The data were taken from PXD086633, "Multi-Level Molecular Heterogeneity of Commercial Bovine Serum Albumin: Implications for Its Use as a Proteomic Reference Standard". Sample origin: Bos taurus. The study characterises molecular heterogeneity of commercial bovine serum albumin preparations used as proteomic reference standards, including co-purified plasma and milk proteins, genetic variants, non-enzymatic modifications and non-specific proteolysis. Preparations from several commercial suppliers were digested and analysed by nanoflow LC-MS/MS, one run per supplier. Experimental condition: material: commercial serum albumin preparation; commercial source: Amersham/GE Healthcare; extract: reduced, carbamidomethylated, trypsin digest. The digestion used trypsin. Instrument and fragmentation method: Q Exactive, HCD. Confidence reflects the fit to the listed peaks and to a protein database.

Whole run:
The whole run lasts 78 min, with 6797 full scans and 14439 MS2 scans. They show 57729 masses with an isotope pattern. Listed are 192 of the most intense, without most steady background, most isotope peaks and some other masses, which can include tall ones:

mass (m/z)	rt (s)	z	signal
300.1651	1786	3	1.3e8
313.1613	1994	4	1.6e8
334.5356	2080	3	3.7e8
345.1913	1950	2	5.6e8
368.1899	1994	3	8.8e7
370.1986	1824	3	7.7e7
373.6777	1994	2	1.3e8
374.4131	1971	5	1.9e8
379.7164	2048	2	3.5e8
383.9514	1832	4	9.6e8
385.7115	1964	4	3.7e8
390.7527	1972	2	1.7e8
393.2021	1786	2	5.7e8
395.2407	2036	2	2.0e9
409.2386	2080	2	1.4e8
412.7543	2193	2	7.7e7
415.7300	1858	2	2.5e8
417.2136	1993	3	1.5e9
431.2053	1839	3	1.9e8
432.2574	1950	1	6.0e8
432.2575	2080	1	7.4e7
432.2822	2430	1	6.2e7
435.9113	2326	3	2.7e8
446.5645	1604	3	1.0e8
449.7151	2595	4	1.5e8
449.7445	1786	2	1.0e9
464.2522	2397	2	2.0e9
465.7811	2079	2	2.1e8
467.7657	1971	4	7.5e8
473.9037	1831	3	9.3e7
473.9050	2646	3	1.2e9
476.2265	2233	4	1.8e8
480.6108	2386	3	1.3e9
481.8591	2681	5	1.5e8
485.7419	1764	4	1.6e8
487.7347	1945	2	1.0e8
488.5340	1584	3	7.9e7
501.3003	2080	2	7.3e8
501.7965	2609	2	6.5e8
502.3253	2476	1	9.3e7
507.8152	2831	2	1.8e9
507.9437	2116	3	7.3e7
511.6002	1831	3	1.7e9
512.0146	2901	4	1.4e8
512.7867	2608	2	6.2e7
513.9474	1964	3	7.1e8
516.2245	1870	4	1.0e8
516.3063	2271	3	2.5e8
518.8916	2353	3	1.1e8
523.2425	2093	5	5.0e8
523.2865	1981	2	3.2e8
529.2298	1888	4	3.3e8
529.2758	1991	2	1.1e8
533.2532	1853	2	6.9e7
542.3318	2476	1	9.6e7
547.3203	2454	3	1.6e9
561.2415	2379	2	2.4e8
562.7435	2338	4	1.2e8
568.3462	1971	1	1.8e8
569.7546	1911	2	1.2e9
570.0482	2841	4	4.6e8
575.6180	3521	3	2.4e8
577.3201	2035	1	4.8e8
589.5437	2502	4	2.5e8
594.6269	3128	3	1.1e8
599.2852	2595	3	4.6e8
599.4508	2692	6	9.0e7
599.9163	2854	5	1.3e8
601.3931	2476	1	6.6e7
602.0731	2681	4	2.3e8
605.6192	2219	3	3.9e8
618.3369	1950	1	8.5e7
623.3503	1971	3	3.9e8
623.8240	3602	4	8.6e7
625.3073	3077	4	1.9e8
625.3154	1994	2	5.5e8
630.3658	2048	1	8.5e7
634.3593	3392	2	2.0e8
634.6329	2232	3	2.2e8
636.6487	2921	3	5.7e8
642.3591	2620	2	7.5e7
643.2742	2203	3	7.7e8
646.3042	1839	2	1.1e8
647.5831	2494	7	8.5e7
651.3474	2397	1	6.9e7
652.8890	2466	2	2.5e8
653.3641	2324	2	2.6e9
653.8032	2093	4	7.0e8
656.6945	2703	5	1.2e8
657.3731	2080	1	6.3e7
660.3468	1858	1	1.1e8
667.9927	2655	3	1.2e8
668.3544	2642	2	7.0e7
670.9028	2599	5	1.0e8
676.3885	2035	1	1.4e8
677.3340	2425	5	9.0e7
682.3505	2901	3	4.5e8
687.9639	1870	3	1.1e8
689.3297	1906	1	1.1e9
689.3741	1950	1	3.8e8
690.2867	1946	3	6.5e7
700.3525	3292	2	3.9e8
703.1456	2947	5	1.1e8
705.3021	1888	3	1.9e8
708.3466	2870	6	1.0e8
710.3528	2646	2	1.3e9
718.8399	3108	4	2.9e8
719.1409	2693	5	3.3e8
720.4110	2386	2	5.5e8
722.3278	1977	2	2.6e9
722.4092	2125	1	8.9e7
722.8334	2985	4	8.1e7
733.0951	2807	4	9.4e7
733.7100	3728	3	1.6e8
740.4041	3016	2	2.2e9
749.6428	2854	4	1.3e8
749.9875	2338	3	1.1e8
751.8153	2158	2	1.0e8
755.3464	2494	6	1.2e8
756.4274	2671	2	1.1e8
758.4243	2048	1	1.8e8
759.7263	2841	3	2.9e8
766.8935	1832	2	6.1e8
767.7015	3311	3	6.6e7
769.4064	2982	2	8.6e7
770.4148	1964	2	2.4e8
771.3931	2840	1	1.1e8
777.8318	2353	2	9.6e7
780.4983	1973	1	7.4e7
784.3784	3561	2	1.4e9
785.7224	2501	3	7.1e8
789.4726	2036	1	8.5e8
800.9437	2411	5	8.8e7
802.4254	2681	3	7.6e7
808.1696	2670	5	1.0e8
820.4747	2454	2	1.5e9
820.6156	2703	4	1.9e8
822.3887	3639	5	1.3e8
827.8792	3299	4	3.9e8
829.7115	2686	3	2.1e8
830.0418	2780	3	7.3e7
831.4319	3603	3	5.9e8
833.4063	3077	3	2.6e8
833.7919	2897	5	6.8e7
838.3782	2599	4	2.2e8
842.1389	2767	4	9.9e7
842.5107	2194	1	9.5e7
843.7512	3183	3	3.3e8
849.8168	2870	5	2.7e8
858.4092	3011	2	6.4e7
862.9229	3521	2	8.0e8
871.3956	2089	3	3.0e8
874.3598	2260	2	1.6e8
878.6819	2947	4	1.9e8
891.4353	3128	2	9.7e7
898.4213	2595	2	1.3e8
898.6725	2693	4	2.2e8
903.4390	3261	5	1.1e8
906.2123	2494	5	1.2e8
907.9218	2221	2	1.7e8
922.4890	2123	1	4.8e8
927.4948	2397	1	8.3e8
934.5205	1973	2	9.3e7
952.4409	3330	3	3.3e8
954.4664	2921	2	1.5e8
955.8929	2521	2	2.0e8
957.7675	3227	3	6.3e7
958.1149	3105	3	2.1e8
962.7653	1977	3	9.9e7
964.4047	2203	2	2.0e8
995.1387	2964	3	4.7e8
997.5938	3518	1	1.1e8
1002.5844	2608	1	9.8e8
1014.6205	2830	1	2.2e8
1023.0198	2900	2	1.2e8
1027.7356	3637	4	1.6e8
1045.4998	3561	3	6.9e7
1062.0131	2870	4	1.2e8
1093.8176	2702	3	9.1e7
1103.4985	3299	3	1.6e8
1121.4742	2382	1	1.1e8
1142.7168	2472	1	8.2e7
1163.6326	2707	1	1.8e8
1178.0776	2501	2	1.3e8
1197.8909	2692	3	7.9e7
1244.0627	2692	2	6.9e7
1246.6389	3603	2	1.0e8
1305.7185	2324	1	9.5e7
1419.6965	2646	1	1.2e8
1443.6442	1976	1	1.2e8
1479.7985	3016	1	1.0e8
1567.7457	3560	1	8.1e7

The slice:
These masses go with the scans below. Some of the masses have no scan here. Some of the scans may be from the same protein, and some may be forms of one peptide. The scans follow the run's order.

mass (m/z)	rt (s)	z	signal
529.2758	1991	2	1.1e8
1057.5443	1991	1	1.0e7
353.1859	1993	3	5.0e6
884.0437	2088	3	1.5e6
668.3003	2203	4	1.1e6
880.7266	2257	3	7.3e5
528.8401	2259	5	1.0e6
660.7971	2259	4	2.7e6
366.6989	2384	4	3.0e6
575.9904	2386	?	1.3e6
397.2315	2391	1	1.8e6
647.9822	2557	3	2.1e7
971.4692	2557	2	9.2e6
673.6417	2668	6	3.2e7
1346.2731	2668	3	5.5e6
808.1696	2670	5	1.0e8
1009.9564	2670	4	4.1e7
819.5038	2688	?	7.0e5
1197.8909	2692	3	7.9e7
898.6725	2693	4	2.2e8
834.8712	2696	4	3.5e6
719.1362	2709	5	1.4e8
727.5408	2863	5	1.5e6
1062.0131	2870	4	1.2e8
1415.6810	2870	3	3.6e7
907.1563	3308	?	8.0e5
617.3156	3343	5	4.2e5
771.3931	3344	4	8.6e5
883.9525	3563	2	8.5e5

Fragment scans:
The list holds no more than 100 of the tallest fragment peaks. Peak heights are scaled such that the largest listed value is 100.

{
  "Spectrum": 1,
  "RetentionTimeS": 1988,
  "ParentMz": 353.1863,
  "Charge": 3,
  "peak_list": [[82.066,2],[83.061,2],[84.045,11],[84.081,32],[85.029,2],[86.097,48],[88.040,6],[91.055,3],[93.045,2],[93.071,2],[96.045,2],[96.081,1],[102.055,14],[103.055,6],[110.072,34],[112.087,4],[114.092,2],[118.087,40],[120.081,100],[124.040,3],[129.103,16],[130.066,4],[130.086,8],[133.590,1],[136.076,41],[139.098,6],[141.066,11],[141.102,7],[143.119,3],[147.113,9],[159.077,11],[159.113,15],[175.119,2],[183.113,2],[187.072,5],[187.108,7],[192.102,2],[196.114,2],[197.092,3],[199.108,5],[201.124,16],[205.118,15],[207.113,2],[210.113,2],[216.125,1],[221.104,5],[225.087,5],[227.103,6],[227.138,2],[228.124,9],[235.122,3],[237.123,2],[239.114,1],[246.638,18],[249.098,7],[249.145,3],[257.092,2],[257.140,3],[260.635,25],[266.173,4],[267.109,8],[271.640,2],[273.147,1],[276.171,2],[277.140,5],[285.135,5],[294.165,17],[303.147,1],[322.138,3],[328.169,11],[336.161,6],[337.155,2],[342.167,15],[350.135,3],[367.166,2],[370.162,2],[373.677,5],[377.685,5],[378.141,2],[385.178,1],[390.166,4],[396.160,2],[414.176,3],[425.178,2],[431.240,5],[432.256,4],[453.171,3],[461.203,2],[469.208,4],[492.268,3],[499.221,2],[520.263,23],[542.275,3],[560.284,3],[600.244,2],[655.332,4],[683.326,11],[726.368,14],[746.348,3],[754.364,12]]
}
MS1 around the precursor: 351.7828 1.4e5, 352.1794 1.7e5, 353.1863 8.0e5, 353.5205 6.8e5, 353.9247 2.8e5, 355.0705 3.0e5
Peptide call: RHPEYAVSV (99%)
Fragment matches:
84.045 imm. E-18
102.055 imm. E
110.072 imm. H
112.087 imm. R-17
118.087 y(1)
136.076 imm. Y
187.108 y(2)-18
196.114 b(3)^2
205.118 y(2)
260.635 b(4)^2
266.173 a(2)
277.140 b(2)-17
294.165 b(2)
342.167 b(5)^2
377.685 b(6)^2
390.166 internal PEY
461.203 internal PEYA
492.268 a(4)
520.263 b(4)
655.332 a(5)
683.326 b(5)
726.368 a(6)
754.364 b(6)

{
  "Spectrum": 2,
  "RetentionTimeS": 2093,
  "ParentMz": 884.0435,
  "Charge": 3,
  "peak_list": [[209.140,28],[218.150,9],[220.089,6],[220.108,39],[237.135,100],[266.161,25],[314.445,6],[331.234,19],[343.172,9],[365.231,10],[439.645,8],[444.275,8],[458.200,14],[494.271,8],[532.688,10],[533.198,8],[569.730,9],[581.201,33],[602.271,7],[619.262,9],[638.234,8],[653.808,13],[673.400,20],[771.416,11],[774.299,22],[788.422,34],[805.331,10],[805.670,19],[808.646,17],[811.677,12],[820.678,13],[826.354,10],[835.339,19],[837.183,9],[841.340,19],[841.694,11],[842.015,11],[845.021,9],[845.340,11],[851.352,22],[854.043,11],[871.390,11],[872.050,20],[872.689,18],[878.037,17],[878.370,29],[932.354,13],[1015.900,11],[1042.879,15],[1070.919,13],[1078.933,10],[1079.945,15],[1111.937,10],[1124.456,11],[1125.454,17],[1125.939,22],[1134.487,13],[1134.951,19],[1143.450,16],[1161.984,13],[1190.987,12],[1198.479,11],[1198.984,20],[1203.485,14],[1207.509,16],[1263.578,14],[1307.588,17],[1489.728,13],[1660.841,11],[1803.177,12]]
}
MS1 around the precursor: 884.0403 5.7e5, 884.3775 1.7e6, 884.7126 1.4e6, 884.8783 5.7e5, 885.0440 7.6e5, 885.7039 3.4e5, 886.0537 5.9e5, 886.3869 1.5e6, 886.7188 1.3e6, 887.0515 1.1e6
Peptide call: VHKEC(cam)C(cam)HGDLLEC(cam)ADDRADLAK, carrying a calcium ion in place of two protons (+37.947 Da) at an undetermined site (40%)
Fragment matches:
209.140 a(2)
218.150 y(2)
237.135 b(2)
331.234 y(3)
343.172 internal DRA
365.231 b(3)
458.200 internal ADDR
494.271 b(4)
581.201 b(9)^2
673.400 y(6)
788.422 y(7)
805.331 y(20)^3
805.670 y(20)^3 isotope
878.037 prec-18^3
878.370 prec-17^3
1078.933 y(18)^2
1134.951 y(19)-17^2
1143.450 y(19)^2
1198.479 y(20)-18^2
1198.984 y(20)-17^2
1207.509 y(20)^2
1263.578 y(11)
1489.728 y(13)

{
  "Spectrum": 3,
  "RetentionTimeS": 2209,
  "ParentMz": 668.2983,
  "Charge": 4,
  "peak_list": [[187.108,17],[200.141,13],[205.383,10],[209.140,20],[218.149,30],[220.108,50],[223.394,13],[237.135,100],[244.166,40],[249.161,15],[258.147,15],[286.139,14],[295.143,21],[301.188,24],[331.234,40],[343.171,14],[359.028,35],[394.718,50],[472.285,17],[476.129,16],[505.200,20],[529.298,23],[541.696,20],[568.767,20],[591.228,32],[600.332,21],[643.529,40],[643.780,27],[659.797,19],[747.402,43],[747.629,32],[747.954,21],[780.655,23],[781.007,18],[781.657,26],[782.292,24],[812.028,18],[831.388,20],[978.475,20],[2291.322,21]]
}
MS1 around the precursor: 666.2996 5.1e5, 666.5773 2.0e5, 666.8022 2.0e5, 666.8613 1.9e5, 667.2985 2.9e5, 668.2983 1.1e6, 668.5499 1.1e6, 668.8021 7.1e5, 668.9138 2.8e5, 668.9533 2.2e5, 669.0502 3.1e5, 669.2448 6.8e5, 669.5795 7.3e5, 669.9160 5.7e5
Peptide call: VHK(cm)EC(cam)C(cam)HGDLLEC(cam)ADDRADLAK (40%)
Fragment matches:
200.141 y(2)-18
209.140 a(2)
218.149 y(2)
237.135 b(2)
286.139 internal GDL
331.234 y(3)
343.171 internal DRA
394.718 y(7)^2
505.200 b(7)^2
591.228 b(9)^2
643.529 y(21)^4
643.780 y(21)^4 isotope
780.655 b(19)^3
812.028 y(20)^3
831.388 y(15)^2

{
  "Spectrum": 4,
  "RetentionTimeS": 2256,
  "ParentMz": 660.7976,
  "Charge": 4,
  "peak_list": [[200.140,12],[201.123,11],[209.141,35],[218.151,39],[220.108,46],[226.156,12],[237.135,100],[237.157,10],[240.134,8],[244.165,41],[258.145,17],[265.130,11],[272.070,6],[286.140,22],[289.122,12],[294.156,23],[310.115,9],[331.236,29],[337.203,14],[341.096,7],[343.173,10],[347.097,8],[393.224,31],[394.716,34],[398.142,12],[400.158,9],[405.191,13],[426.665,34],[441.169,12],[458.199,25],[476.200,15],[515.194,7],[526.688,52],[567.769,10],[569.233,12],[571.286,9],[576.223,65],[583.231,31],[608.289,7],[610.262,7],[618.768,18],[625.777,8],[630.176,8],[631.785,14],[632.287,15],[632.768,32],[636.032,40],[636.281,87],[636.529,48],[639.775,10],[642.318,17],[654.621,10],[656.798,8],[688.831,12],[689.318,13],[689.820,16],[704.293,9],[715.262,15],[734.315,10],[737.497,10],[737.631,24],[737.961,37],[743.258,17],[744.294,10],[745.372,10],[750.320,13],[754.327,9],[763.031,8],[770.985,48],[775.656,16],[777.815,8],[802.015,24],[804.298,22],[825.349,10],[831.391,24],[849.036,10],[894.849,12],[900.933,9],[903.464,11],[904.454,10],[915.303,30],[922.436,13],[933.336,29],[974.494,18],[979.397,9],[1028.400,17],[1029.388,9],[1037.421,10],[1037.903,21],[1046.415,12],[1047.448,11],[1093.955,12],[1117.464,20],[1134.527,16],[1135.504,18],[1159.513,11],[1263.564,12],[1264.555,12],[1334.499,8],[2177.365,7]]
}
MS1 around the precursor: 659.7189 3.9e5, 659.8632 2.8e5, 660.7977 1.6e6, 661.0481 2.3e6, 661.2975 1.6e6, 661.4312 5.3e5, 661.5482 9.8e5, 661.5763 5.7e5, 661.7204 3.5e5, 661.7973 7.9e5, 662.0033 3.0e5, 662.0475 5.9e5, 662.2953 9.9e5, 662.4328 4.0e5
Peptide call: VHK(fo)EC(cam)C(cam)HGDLLEC(cam)ADDRADLAK (90%)
Fragment matches:
200.140 y(2)-18
201.123 y(2)-17
209.141 a(2)
218.151 y(2)
237.135 b(2)
286.140 internal GDL
310.115 internal HGD
331.236 y(3)
337.203 y(6)^2
343.173 internal DRA
393.224 b(3)
394.716 y(7)^2
458.199 internal ADDR
567.769 y(10)^2
576.223 b(9)^2
583.231 internal HK(fo)EC(cam)
632.287 y(11)^2
632.768 b(10)^2
636.032 y(21)^4
636.281 y(21)^4 isotope
636.529 y(21)^4 2nd isotope
688.831 y(12)^2
689.318 b(11)^2
689.820 b(11)^2 isotope
745.372 y(13)^2
802.015 y(20)^3
831.391 y(15)^2
903.464 y(8)
974.494 y(9)
979.397 b(7)
1134.527 y(10)
1263.564 y(11)

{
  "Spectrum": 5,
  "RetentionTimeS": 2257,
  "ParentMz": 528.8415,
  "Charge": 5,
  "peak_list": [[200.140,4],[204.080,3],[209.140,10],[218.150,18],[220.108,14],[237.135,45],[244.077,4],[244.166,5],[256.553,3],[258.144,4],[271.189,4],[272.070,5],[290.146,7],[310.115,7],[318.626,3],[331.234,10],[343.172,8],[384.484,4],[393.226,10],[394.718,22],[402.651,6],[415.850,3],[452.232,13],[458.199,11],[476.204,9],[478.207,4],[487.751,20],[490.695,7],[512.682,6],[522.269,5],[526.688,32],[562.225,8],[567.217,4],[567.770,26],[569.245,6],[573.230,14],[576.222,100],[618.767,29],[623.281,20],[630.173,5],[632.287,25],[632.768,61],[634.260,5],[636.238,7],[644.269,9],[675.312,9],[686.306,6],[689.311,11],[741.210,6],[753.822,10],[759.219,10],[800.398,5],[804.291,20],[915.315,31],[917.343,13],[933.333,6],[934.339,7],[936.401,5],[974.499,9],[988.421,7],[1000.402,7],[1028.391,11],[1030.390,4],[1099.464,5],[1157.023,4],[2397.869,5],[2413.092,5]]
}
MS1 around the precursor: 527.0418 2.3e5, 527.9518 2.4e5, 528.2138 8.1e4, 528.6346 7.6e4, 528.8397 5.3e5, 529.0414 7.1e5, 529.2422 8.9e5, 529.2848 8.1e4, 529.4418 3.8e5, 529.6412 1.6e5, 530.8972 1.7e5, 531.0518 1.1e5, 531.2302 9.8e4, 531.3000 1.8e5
Same neutral mass as scan 4, at another charge and at about the same time. Recurring here: that scan's b(10)^2, b(11)^2, y(2), y(3), y(7)^2, y(9), y(10)^2 and y(11)^2.
Peptide call: VHK(fo)EC(cam)C(cam)HGDLLEC(cam)ADDRADLAK (90%)
Fragment matches:
200.140 y(2)-18
209.140 a(2)
218.150 y(2)
237.135 b(2)
310.115 internal HGD
331.234 y(3)
343.172 internal DRA
384.484 b(9)^3
393.226 b(3)
394.718 y(7)^2
452.232 y(8)^2
458.199 internal ADDR
487.751 y(9)^2
522.269 b(4)
567.217 b(9)-18^2
567.770 y(10)^2
576.222 b(9)^2
623.281 y(11)-18^2
632.287 y(11)^2
632.768 b(10)^2
689.311 b(11)^2
753.822 b(12)^2
974.499 y(9)

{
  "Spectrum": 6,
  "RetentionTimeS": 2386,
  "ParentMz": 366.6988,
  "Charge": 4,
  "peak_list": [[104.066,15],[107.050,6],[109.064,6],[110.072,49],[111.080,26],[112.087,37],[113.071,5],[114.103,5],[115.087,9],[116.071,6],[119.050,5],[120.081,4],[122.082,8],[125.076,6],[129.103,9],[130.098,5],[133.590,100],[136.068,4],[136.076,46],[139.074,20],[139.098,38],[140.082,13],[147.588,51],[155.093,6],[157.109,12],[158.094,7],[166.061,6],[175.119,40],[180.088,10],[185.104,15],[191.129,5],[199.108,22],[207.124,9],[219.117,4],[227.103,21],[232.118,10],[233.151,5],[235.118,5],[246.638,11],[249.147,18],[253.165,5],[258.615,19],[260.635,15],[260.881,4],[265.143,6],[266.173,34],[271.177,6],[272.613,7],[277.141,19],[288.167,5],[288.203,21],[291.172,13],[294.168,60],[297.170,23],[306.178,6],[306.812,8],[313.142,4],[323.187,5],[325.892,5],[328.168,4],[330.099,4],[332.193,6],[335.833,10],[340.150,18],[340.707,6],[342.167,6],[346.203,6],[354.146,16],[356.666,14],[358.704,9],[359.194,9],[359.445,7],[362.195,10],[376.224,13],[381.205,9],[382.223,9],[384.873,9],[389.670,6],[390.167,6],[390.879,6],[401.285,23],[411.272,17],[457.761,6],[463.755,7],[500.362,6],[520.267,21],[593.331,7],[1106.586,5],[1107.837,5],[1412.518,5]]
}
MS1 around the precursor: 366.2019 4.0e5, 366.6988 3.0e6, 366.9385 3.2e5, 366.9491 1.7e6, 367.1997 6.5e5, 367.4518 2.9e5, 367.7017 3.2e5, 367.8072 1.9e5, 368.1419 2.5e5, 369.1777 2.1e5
Peptide call: RHPEYAVSVLLR, carrying an aluminium ion in place of three protons (+23.958 Da) at an undetermined site (90%)
Fragment matches:
110.072 imm. H
112.087 imm. R-17
136.076 imm. Y
139.074 b(2)-17^2
147.588 b(2)^2
157.109 y(1)-18
158.094 y(1)-17
175.119 y(1)
266.173 a(2)
271.177 y(2)-17
272.613 b(4)^2
277.141 b(2)-17
288.203 y(2)
294.168 b(2)
354.146 b(5)^2
362.195 prec-18^4
389.670 b(6)^2
401.285 y(3)
500.362 y(4)

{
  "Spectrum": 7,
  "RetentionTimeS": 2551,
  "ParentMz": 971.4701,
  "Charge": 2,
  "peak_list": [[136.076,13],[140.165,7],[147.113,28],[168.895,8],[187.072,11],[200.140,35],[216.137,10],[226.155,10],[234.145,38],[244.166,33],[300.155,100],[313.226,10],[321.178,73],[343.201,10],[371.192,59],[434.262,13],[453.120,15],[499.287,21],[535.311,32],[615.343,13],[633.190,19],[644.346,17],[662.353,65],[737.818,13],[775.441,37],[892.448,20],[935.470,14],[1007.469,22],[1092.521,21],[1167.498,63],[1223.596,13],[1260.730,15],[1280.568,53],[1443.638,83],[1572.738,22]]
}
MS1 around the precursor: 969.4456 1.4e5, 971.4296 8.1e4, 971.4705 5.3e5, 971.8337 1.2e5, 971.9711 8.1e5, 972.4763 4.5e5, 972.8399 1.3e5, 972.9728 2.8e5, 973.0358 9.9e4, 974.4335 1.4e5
Peptide call: ADLAKYIC(cam)DNQDTISSK (99%)
Fragment matches:
136.076 imm. Y
147.113 y(1)
187.072 b(2)
200.140 internal AK
216.137 y(2)-18
234.145 y(2)
300.155 b(3)
313.226 internal LAK
321.178 y(3)
343.201 a(4)
371.192 b(4)
434.262 y(4)
499.287 b(5)
535.311 y(5)
644.346 b(6)-18
662.353 b(6)
775.441 b(7)
892.448 y(8)
935.470 b(8)
1007.469 y(9)
1167.498 y(10)
1280.568 y(11)
1443.638 y(12)

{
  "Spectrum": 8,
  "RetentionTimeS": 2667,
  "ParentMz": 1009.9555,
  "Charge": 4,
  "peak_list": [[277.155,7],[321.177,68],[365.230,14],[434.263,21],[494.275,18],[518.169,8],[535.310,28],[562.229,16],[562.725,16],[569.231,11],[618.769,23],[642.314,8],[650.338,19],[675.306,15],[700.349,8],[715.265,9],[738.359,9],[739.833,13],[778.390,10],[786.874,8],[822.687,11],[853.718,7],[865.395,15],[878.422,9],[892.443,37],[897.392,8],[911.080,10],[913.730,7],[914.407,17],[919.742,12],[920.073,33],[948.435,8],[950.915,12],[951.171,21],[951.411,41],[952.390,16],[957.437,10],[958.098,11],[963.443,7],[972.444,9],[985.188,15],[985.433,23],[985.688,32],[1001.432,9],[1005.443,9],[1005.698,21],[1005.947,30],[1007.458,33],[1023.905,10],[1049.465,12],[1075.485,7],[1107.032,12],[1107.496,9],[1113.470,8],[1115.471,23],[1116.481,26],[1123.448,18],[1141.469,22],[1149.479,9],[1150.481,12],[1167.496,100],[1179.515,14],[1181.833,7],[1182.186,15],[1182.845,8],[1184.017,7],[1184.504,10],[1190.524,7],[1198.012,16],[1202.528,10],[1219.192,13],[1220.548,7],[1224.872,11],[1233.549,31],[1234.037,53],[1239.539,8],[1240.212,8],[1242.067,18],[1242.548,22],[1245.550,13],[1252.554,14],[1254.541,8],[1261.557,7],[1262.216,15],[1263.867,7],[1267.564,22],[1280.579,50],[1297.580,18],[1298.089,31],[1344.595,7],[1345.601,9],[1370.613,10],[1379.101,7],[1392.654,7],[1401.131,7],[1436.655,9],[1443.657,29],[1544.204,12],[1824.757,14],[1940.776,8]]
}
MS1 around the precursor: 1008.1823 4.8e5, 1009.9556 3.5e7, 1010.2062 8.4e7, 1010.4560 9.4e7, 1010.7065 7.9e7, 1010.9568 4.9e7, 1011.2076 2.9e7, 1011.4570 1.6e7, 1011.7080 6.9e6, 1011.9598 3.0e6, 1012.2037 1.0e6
Relative to scan 7, the neutral mass is about 2094.87 Da heavier. Shared peaks include scan 7's y(3), y(4), y(5), y(8), y(9), y(10), y(11) and y(12).
Peptide call: VHKEC(cam)C(cam)HGDLLEC(cam)ADDRADLAKYIC(cam)DNQDTISSK (99%)
Fragment matches:
277.155 internal YI
321.177 y(3)
365.230 b(3)
434.263 y(4)
494.275 b(4)
518.169 internal C(cam)DNQ
535.310 y(5)
562.229 b(9)^2
618.769 b(10)^2
650.338 y(6)
675.306 b(11)^2
738.359 y(19)^3
739.833 b(12)^2
778.390 y(7)
822.687 b(21)^3
853.718 y(22)^3
865.395 b(22)^3
878.422 y(15)^2
892.443 y(8)
919.742 b(23)^3
920.073 b(23)^3 isotope
951.411 b(7)
957.437 b(24)^3
985.188 y(33)^4
985.433 y(33)^4 isotope
985.688 y(33)^4 2nd isotope
1005.443 prec-18^4
1005.698 prec-17^4
1005.947 prec-17^4 isotope
1007.458 y(9)
1107.032 y(19)^2
1123.448 b(9)
1141.469 b(19)^2
1149.479 y(10)-18
1150.481 y(10)-17
1167.496 y(10)
1181.833 y(30)^3
1198.012 b(20)^2
1224.872 y(31)^3
1233.549 b(21)^2
1239.539 b(31)^3
1267.564 y(32)^3
1280.579 y(11)
1297.580 b(22)^2
1298.089 b(22)^2 isotope
1344.595 y(23)^2
1370.613 b(23)-17^2
1379.101 b(23)^2
1401.131 y(24)^2
1443.657 y(12)
1824.757 b(15)

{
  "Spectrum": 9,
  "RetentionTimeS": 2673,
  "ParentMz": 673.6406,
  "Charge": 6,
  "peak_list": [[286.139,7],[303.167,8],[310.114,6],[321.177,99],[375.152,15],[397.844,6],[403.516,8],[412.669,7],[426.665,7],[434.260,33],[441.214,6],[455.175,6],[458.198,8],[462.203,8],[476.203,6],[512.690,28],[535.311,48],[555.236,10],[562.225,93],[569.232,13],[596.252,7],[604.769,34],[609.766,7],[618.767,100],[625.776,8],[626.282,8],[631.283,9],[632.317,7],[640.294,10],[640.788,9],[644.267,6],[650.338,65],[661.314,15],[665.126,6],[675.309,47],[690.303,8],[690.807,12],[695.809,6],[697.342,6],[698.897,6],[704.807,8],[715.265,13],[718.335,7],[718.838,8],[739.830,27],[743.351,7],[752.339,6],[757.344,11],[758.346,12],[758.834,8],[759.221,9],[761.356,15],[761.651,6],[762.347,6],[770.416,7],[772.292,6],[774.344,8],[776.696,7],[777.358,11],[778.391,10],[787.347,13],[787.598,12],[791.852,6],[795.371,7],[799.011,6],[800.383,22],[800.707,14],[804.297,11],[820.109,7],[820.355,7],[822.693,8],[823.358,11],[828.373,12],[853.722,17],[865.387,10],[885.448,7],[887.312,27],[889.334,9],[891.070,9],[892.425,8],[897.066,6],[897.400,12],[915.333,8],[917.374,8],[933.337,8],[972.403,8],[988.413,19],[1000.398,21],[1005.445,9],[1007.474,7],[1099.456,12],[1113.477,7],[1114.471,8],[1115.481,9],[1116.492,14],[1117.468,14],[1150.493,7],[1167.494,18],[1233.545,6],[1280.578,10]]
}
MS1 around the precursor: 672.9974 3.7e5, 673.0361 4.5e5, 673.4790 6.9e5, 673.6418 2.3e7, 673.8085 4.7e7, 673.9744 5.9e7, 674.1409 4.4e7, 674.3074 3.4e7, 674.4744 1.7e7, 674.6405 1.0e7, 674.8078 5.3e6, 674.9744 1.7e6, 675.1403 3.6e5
The same neutral mass as scan 8, in a different charge state and at about the same time. Shared peaks include that scan's y(5), y(6), y(7), y(8), y(9), y(10), y(11) and y(22)^3.
Peptide call: VHKEC(cam)C(cam)HGDLLEC(cam)ADDRADLAKYIC(cam)DNQDTISSK (99%)
Fragment matches:
286.139 internal GDL
303.167 y(3)-18
310.114 internal HGD
321.177 y(3)
375.152 b(9)^3
434.260 y(4)
458.198 internal ADDR
476.203 b(7)^2
535.311 y(5)
555.236 internal HKEC(cam)
562.225 b(9)^2
609.766 b(10)-18^2
618.767 b(10)^2
632.317 y(6)-18
640.788 y(11)^2
650.338 y(6)
675.309 b(11)^2
739.830 b(12)^2
761.356 y(7)-17
776.696 y(20)^3
777.358 y(13)-18^2
778.391 y(7)
799.011 b(20)^3
800.383 y(21)^3
822.693 b(21)^3
853.722 y(22)^3
865.387 b(22)^3
892.425 y(8)
1007.474 y(9)
1167.494 y(10)
1233.545 b(21)^2
1280.578 y(11)

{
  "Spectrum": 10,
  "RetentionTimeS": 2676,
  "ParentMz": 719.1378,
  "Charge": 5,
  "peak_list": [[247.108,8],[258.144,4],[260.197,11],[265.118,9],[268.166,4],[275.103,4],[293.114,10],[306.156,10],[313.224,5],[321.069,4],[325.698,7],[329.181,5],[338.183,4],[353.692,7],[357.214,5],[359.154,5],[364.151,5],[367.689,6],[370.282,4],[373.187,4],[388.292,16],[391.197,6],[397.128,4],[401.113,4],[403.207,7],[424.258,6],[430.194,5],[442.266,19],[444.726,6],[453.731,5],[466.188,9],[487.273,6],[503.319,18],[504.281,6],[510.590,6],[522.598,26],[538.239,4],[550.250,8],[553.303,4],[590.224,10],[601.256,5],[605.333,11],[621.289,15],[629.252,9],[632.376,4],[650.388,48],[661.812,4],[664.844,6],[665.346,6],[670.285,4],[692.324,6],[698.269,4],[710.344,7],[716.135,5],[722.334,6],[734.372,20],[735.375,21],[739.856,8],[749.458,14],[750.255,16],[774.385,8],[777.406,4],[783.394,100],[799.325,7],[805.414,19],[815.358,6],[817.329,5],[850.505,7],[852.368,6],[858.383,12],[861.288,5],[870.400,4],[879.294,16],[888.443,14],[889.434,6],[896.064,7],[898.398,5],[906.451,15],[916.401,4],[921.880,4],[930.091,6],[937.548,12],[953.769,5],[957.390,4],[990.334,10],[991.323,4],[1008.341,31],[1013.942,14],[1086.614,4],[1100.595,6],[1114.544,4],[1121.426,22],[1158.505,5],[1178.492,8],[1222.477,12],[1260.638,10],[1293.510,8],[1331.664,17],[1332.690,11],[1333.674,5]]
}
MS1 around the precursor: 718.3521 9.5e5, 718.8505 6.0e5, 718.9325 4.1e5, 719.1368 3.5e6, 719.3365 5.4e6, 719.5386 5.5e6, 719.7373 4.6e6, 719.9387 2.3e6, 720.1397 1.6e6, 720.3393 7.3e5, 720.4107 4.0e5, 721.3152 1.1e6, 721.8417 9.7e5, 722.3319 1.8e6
Peptide call: LAKEYEATLEEC(cam)C(cam)AKDDPHAC(cam)YSTVFDKLK (99%)
Fragment matches:
258.144 internal KE
260.197 y(2)
265.118 internal EY-28
275.103 internal EY-18
293.114 internal EY
306.156 internal PHA
313.224 b(3)
321.069 internal C(cam)C(cam)
325.698 y(5)^2
329.181 internal AKE
357.214 internal DKL
359.154 internal KDD
364.151 internal YEA
367.689 b(6)^2
370.282 y(3)-18
388.292 y(3)
391.197 internal FDK
403.207 b(7)^2
424.258 b(4)-18
430.194 internal AKDD
442.266 b(4)
444.726 b(8)-18^2
453.731 b(8)^2
466.188 internal PHAC(cam)
503.319 y(4)
504.281 internal FDKL
522.598 y(13)^3
550.250 internal KEYE
605.333 b(5)
629.252 internal PHAC(cam)Y
632.376 y(5)-18
650.388 y(5)
734.372 b(6)
749.458 y(6)
774.385 y(13)-18^2
783.394 y(13)^2
805.414 b(7)
815.358 y(20)^3
850.505 y(7)
858.383 y(21)^3
888.443 b(8)-18
889.434 b(8)-17
896.064 y(22)^3
906.451 b(8)
937.548 y(8)
1013.942 b(17)^2
1100.595 y(9)
1260.638 y(10)
1331.664 y(11)

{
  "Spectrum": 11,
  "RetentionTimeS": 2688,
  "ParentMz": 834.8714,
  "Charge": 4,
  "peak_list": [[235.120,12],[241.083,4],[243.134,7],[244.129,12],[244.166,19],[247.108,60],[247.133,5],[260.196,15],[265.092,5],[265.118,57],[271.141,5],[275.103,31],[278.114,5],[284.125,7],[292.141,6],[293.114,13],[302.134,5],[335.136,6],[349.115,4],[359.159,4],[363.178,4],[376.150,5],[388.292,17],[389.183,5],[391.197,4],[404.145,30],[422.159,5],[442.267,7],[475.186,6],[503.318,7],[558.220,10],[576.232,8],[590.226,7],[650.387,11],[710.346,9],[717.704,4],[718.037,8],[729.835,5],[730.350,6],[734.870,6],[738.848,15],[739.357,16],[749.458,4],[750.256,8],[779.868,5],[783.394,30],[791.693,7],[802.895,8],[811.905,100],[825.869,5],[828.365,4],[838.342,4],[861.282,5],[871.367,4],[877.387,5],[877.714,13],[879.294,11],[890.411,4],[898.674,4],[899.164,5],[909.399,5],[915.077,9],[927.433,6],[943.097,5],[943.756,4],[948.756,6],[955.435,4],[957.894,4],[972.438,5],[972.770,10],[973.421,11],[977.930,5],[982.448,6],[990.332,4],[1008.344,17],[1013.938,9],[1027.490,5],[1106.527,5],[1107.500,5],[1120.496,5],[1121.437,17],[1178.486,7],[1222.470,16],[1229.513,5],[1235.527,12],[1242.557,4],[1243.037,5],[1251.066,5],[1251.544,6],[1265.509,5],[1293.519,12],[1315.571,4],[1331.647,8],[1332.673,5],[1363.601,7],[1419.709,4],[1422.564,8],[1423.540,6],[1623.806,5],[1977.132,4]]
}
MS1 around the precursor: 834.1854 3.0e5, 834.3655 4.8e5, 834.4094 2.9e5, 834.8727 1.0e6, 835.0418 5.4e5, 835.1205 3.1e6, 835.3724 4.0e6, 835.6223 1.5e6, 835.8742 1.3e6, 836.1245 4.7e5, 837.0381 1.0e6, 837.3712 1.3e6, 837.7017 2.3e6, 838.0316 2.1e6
Peptide call: EYEATLEEC(cam)C(cam)AK(cam)DDPHAC(cam)YSTVFDKLK (20%); or EYEATLEEC(cam)C(cam)AKD(cam)DPHAC(cam)YSTVFDKLK (15%); or EYEATLEEC(cam)C(cam)AKDD(cam)PHAC(cam)YSTVFDKLK (15%); or EYEATLEEC(cam)C(cam)AKDDPH(cam)AC(cam)YSTVFDKLK (15%)
Localization is not certain.
Fragment matches (best match):
260.196 y(2)
265.118 a(2)
275.103 b(2)-18
284.125 internal EAT-18
293.114 b(2)
302.134 internal EAT
388.292 y(3)
391.197 internal FDK
404.145 b(3)-18
422.159 b(3)
475.186 b(4)-18
503.318 y(4)
576.232 b(5)-18
650.387 y(5)
734.870 y(12)^2
749.458 y(6)
783.394 y(13)^2
877.387 y(21)^3
877.714 y(21)^3 isotope
915.077 y(22)^3
948.756 y(23)^3
972.438 y(24)^3
972.770 y(24)^3 isotope
982.448 y(16)-17^2
1106.527 y(18)^2
1242.557 y(20)-17^2
1251.066 y(20)^2
1315.571 y(21)^2
1331.647 y(11)
1363.601 y(22)-17^2

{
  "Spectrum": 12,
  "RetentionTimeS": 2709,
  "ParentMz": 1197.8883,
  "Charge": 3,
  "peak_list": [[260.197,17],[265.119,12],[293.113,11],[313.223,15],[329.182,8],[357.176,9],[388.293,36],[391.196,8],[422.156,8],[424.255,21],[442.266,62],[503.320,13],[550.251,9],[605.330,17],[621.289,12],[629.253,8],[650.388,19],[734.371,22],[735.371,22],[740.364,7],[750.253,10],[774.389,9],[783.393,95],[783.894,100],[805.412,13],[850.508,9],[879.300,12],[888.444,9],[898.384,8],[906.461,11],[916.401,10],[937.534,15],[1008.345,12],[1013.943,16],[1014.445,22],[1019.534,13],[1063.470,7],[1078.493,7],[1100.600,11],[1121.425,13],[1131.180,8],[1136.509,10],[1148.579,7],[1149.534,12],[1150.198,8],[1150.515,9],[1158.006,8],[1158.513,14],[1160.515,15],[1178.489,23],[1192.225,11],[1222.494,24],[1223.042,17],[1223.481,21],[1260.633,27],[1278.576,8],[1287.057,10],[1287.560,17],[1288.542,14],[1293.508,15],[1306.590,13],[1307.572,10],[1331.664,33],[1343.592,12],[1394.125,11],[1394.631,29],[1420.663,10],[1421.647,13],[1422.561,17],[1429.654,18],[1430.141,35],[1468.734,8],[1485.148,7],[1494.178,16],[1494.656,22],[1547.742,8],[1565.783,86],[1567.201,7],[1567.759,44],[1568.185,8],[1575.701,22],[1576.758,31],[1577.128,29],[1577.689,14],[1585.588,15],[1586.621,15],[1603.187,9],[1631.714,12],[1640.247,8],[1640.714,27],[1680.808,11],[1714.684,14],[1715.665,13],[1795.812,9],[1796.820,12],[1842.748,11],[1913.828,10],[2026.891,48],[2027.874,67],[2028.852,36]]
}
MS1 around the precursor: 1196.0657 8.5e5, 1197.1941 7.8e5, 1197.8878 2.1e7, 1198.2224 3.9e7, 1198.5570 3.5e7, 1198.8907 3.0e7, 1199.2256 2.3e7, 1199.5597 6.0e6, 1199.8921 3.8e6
Same neutral mass as scan 10, at another charge. Shared peaks include that scan's y(4), y(5), y(7), y(8), y(9), y(10), y(11) and y(13)^2.
Peptide call: LAKEYEATLEEC(cam)C(cam)AKDDPHAC(cam)YSTVFDKLK (99%)
Fragment matches:
260.197 y(2)
265.119 internal EY-28
293.113 internal EY
313.223 b(3)
329.182 internal AKE
388.293 y(3)
391.196 internal FDK
422.156 internal EYE
424.255 b(4)-18
442.266 b(4)
503.320 y(4)
550.251 internal KEYE
605.330 b(5)
629.253 internal PHAC(cam)Y
650.388 y(5)
734.371 b(6)
774.389 y(13)-18^2
783.393 y(13)^2
783.894 y(13)^2 isotope
805.412 b(7)
850.508 y(7)
888.444 b(8)-18
906.461 b(8)
937.534 y(8)
1013.943 b(17)^2
1014.445 b(17)^2 isotope
1019.534 b(9)
1100.600 y(9)
1136.509 y(28)^3
1148.579 b(10)
1158.006 y(19)^2
1158.513 y(19)^2 isotope
1192.225 prec-17^3
1260.633 y(10)
1287.057 y(21)^2
1287.560 y(21)^2 isotope
1331.664 y(11)
1343.592 y(22)^2
1394.125 y(23)^2
1394.631 y(23)^2 isotope
1420.663 y(24)-18^2
1429.654 y(24)^2
1468.734 y(12)
1485.148 y(25)-18^2
1494.178 y(25)^2
1565.783 y(13)
1567.201 y(26)-17^2
1575.701 y(26)^2
1631.714 y(27)-17^2
1640.247 y(27)^2
1680.808 y(14)
1795.812 y(15)
1796.820 b(15)
2026.891 b(17)

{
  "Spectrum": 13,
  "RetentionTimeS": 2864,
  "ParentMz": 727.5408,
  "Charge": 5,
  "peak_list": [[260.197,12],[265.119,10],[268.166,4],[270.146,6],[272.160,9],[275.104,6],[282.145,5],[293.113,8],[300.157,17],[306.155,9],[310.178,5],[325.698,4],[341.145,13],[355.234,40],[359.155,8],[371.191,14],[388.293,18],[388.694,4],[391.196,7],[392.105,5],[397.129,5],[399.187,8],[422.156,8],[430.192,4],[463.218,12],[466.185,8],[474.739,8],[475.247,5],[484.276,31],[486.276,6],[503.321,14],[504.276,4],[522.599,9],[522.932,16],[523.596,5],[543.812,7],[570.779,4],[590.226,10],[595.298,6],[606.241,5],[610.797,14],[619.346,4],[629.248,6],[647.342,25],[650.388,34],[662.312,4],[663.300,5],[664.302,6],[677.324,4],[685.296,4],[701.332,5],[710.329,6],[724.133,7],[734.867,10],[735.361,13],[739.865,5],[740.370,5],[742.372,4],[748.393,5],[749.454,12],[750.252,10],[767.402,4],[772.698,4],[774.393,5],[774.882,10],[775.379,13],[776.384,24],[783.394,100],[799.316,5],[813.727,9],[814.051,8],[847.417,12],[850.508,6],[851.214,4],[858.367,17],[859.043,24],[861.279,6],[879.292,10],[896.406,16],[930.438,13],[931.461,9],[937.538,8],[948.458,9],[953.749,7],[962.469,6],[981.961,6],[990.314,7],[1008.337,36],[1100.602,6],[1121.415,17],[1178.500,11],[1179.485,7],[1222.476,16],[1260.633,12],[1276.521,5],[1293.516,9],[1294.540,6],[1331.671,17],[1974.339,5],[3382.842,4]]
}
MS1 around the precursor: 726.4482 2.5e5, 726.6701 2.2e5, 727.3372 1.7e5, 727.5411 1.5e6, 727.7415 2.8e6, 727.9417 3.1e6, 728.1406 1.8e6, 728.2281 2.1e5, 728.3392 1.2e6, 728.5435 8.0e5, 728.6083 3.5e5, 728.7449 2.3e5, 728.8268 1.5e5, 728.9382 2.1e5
Compared with scan 10, the neutral mass is about 42.01 Da heavier. The peaks in common include that scan's y(6), y(7), y(8), y(9), y(10), y(11), y(13)^2 and y(13)^3. Moved by the same mass, divided by the ion's charge: scan 10's b(3) to 355.234, b(4) to 484.276, b(5) to 647.342, b(6) to 776.384, b(6)^2 to 388.694.
Peptide call: (ac)-LAKEYEATLEEC(cam)C(cam)AKDDPHAC(cam)YSTVFDKLK (50%); or LAK(ac)EYEATLEEC(cam)C(cam)AKDDPHAC(cam)YSTVFDKLK (45%)
Localization is not certain.
Fragment matches (best match):
260.197 y(2)
265.119 internal EY-28
275.104 internal EY-18
293.113 internal EY
306.155 internal PHA
325.698 y(5)^2
355.234 b(3)
359.155 internal KDD
388.293 y(3)
388.694 b(6)^2
391.196 internal FDK
392.105 internal C(cam)C(cam)A
422.156 internal EYE
430.192 internal AKDD
463.218 internal TVFD
466.185 internal PHAC(cam)
474.739 b(8)^2
484.276 b(4)
503.321 y(4)
522.599 y(13)^3
522.932 y(13)^3 isotope
619.346 a(5)
629.248 internal PHAC(cam)Y
647.342 b(5)
650.388 y(5)
724.133 prec-17^5
734.867 y(12)^2
748.393 a(6)
749.454 y(6)
774.393 y(13)-18^2
774.882 y(13)-17^2
775.379 y(13)-17^2 isotope
776.384 b(6)
783.394 y(13)^2
847.417 b(7)
850.508 y(7)
937.538 y(8)
962.469 y(16)^2
1100.602 y(9)
1260.633 y(10)
1331.671 y(11)

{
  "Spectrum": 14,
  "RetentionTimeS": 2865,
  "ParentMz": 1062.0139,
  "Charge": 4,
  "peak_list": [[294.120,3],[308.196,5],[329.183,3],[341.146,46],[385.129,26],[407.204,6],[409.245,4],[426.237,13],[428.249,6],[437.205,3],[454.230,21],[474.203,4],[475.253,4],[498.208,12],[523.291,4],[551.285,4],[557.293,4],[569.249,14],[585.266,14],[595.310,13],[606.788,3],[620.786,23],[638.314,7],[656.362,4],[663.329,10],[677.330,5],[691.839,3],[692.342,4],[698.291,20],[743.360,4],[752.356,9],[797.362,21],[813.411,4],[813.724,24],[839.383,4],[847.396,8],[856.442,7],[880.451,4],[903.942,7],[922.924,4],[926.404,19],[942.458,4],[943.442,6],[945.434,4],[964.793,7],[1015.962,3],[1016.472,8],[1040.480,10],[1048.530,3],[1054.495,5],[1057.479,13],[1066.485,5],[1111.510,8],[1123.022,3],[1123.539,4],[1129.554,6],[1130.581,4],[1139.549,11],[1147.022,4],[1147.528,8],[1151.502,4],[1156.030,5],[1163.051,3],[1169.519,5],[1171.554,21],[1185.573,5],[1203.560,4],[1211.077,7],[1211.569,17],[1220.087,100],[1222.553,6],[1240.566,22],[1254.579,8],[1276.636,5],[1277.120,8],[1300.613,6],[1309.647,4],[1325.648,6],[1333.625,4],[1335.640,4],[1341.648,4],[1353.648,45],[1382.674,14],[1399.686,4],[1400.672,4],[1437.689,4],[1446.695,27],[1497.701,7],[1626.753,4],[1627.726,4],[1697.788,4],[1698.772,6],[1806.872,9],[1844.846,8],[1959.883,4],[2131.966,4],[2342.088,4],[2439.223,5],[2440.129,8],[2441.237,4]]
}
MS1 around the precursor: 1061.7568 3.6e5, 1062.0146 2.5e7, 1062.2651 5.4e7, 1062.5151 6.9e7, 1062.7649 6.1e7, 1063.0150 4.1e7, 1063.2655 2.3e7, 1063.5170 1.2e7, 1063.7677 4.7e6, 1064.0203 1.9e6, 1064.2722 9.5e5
Peptide call: SHC(cam)IAEVEKDAIPENLPPLTADFAEDKDVC(cam)KNYQEAK (99%)
Fragment matches:
308.196 internal LPP
329.183 y(3)-18
341.146 internal PEN
385.129 b(3)
409.245 internal PPLT
428.249 internal KDAI
454.230 internal IPEN
474.203 internal C(cam)IAE
475.253 y(4)
498.208 b(4)
551.285 internal PENLP
569.249 b(5)
585.266 b(10)^2
595.310 internal PPLTAD
620.786 b(11)^2
638.314 y(5)
677.330 b(12)^2
691.839 y(11)^2
692.342 y(11)^2 isotope
698.291 b(6)
752.356 y(6)
797.362 b(7)
813.724 y(21)^3
847.396 b(15)^2
880.451 y(7)
903.942 b(16)^2
922.924 y(15)^2
926.404 b(8)
964.793 y(25)^3
1015.962 y(17)^2
1016.472 y(17)^2 isotope
1040.480 y(8)
1048.530 b(19)-18^2
1054.495 b(9)
1057.479 y(18)-18^2
1066.485 y(18)^2
1123.022 y(19)^2
1139.549 y(9)
1151.502 b(10)-18
1163.051 y(20)-17^2
1169.519 b(10)
1171.554 y(20)^2
1211.077 y(21)-18^2
1211.569 y(21)-17^2
1220.087 y(21)^2
1222.553 b(11)-18
1240.566 b(11)
1254.579 y(10)
1276.636 y(22)^2
1325.648 a(12)
1333.625 y(23)^2
1335.640 b(12)-18
1353.648 b(12)
1382.674 y(11)
1437.689 y(25)-18^2
1446.695 y(25)^2
1497.701 y(12)
1626.753 y(13)
1697.788 y(14)
1806.872 b(16)
1844.846 y(15)
1959.883 y(16)
2131.966 y(18)
2342.088 y(20)

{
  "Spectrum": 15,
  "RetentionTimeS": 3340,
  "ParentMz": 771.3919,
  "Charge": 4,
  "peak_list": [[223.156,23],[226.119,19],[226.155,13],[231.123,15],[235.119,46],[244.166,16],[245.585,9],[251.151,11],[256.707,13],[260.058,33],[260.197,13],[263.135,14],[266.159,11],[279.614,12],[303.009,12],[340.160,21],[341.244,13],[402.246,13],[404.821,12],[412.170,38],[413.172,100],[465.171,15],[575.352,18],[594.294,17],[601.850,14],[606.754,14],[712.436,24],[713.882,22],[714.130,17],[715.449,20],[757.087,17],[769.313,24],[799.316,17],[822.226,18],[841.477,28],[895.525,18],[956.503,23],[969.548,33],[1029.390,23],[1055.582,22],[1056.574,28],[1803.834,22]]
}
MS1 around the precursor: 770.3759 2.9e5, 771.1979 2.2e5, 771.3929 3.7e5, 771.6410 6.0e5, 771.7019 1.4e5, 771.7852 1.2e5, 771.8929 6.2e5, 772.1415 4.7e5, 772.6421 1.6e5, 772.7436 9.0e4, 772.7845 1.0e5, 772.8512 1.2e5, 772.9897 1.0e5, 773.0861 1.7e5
Peptide call: DDPHAC(cam)YSTVFDKLKHLVDEPQNLIK (90%)
Fragment matches:
244.166 y(4)^2
260.197 y(2)
340.160 internal PQN
465.171 b(4)
712.436 y(6)
841.477 y(7)
895.525 y(15)^2
956.503 y(8)
1055.582 y(9)

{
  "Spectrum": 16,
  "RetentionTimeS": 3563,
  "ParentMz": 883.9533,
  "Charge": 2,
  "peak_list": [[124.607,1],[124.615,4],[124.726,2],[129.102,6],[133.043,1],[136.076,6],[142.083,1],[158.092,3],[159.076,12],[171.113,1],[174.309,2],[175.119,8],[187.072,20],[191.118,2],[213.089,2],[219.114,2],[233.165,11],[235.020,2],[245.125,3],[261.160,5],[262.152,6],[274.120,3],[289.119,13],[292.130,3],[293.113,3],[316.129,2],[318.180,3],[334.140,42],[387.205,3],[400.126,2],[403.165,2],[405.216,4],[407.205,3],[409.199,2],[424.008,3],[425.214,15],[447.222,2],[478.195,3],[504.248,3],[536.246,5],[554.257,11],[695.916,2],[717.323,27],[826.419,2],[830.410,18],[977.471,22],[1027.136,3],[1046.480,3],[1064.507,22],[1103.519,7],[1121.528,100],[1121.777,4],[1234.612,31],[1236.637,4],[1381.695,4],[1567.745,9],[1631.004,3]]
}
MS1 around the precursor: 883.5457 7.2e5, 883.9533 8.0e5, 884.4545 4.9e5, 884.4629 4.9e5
Peptide call: AKDAFLGSFLYEYSR (90%)
Fragment matches:
136.076 imm. Y
158.092 y(1)-17
159.076 internal DA-28
171.113 internal LG
175.119 y(1)
187.072 internal DA
191.118 internal AF-28
219.114 internal AF
233.165 internal FL-28
245.125 y(2)-17
261.160 internal FL
262.152 y(2)
274.120 internal GSF-18
292.130 internal GSF
293.113 internal YE
318.180 internal FLG
334.140 internal DAF
405.216 internal FLGS
407.205 y(3)-18
425.214 y(3)
447.222 internal DAFL
536.246 y(4)-18
554.257 y(4)
717.323 y(5)
830.410 y(6)
977.471 y(7)
1064.507 y(8)
1103.519 y(9)-18
1121.528 y(9)
1234.612 y(10)
1567.745 y(13)

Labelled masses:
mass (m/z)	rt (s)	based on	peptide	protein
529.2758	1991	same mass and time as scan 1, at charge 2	RHPEYAVSV	ALB
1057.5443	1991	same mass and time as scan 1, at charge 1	RHPEYAVSV	ALB
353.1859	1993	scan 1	RHPEYAVSV	ALB
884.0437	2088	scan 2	VHKEC(cam)C(cam)HGDLLEC(cam)ADDRADLAK + a calcium ion in place of two protons (+37.947 Da) (site open) (only a guess)	ALB, if the peptide is right
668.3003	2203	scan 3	VHK(cm)EC(cam)C(cam)HGDLLEC(cam)ADDRADLAK (only a guess)	ALB, if the peptide is right
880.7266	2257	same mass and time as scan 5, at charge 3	VHK(fo)EC(cam)C(cam)HGDLLEC(cam)ADDRADLAK	ALB
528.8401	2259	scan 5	VHK(fo)EC(cam)C(cam)HGDLLEC(cam)ADDRADLAK	ALB
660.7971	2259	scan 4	VHK(fo)EC(cam)C(cam)HGDLLEC(cam)ADDRADLAK	ALB
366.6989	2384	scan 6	RHPEYAVSVLLR with an aluminium ion in place of three protons (+23.958 Da) (unlocalised)	ALB
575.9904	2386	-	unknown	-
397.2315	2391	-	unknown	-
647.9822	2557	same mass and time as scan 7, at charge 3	ADLAKYIC(cam)DNQDTISSK	ALB
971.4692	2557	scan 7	ADLAKYIC(cam)DNQDTISSK	ALB
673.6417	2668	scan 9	VHKEC(cam)C(cam)HGDLLEC(cam)ADDRADLAKYIC(cam)DNQDTISSK	ALB
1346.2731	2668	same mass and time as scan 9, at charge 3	VHKEC(cam)C(cam)HGDLLEC(cam)ADDRADLAKYIC(cam)DNQDTISSK	ALB
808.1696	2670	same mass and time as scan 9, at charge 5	VHKEC(cam)C(cam)HGDLLEC(cam)ADDRADLAKYIC(cam)DNQDTISSK	ALB
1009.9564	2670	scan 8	VHKEC(cam)C(cam)HGDLLEC(cam)ADDRADLAKYIC(cam)DNQDTISSK	ALB
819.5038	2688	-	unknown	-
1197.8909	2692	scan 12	LAKEYEATLEEC(cam)C(cam)AKDDPHAC(cam)YSTVFDKLK	ALB
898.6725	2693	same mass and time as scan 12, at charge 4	LAKEYEATLEEC(cam)C(cam)AKDDPHAC(cam)YSTVFDKLK	ALB
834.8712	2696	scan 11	EYEATLEEC(cam)C(cam)AK(cam)DDPHAC(cam)YSTVFDKLK (only a guess)	ALB, if the peptide is right
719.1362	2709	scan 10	LAKEYEATLEEC(cam)C(cam)AKDDPHAC(cam)YSTVFDKLK	ALB
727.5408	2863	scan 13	(ac)-LAKEYEATLEEC(cam)C(cam)AKDDPHAC(cam)YSTVFDKLK (site uncertain)	ALB
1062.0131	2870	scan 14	SHC(cam)IAEVEKDAIPENLPPLTADFAEDKDVC(cam)KNYQEAK	ALB
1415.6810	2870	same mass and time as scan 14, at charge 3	SHC(cam)IAEVEKDAIPENLPPLTADFAEDKDVC(cam)KNYQEAK	ALB
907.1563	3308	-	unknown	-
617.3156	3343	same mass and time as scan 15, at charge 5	DDPHAC(cam)YSTVFDKLKHLVDEPQNLIK	ALB
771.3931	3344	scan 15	DDPHAC(cam)YSTVFDKLKHLVDEPQNLIK	ALB
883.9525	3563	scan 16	AKDAFLGSFLYEYSR	ALB

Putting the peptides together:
- Scans 1, 4, 5, 6, 7, 8, 9, 10, 12, 13, 14, 15 and 16: 9 peptides of Albumin (ALB, P02769). These scans cover residues 264-297 and 310-412 of its 607 residues. Scans 2, 3 and 11 may belong here too.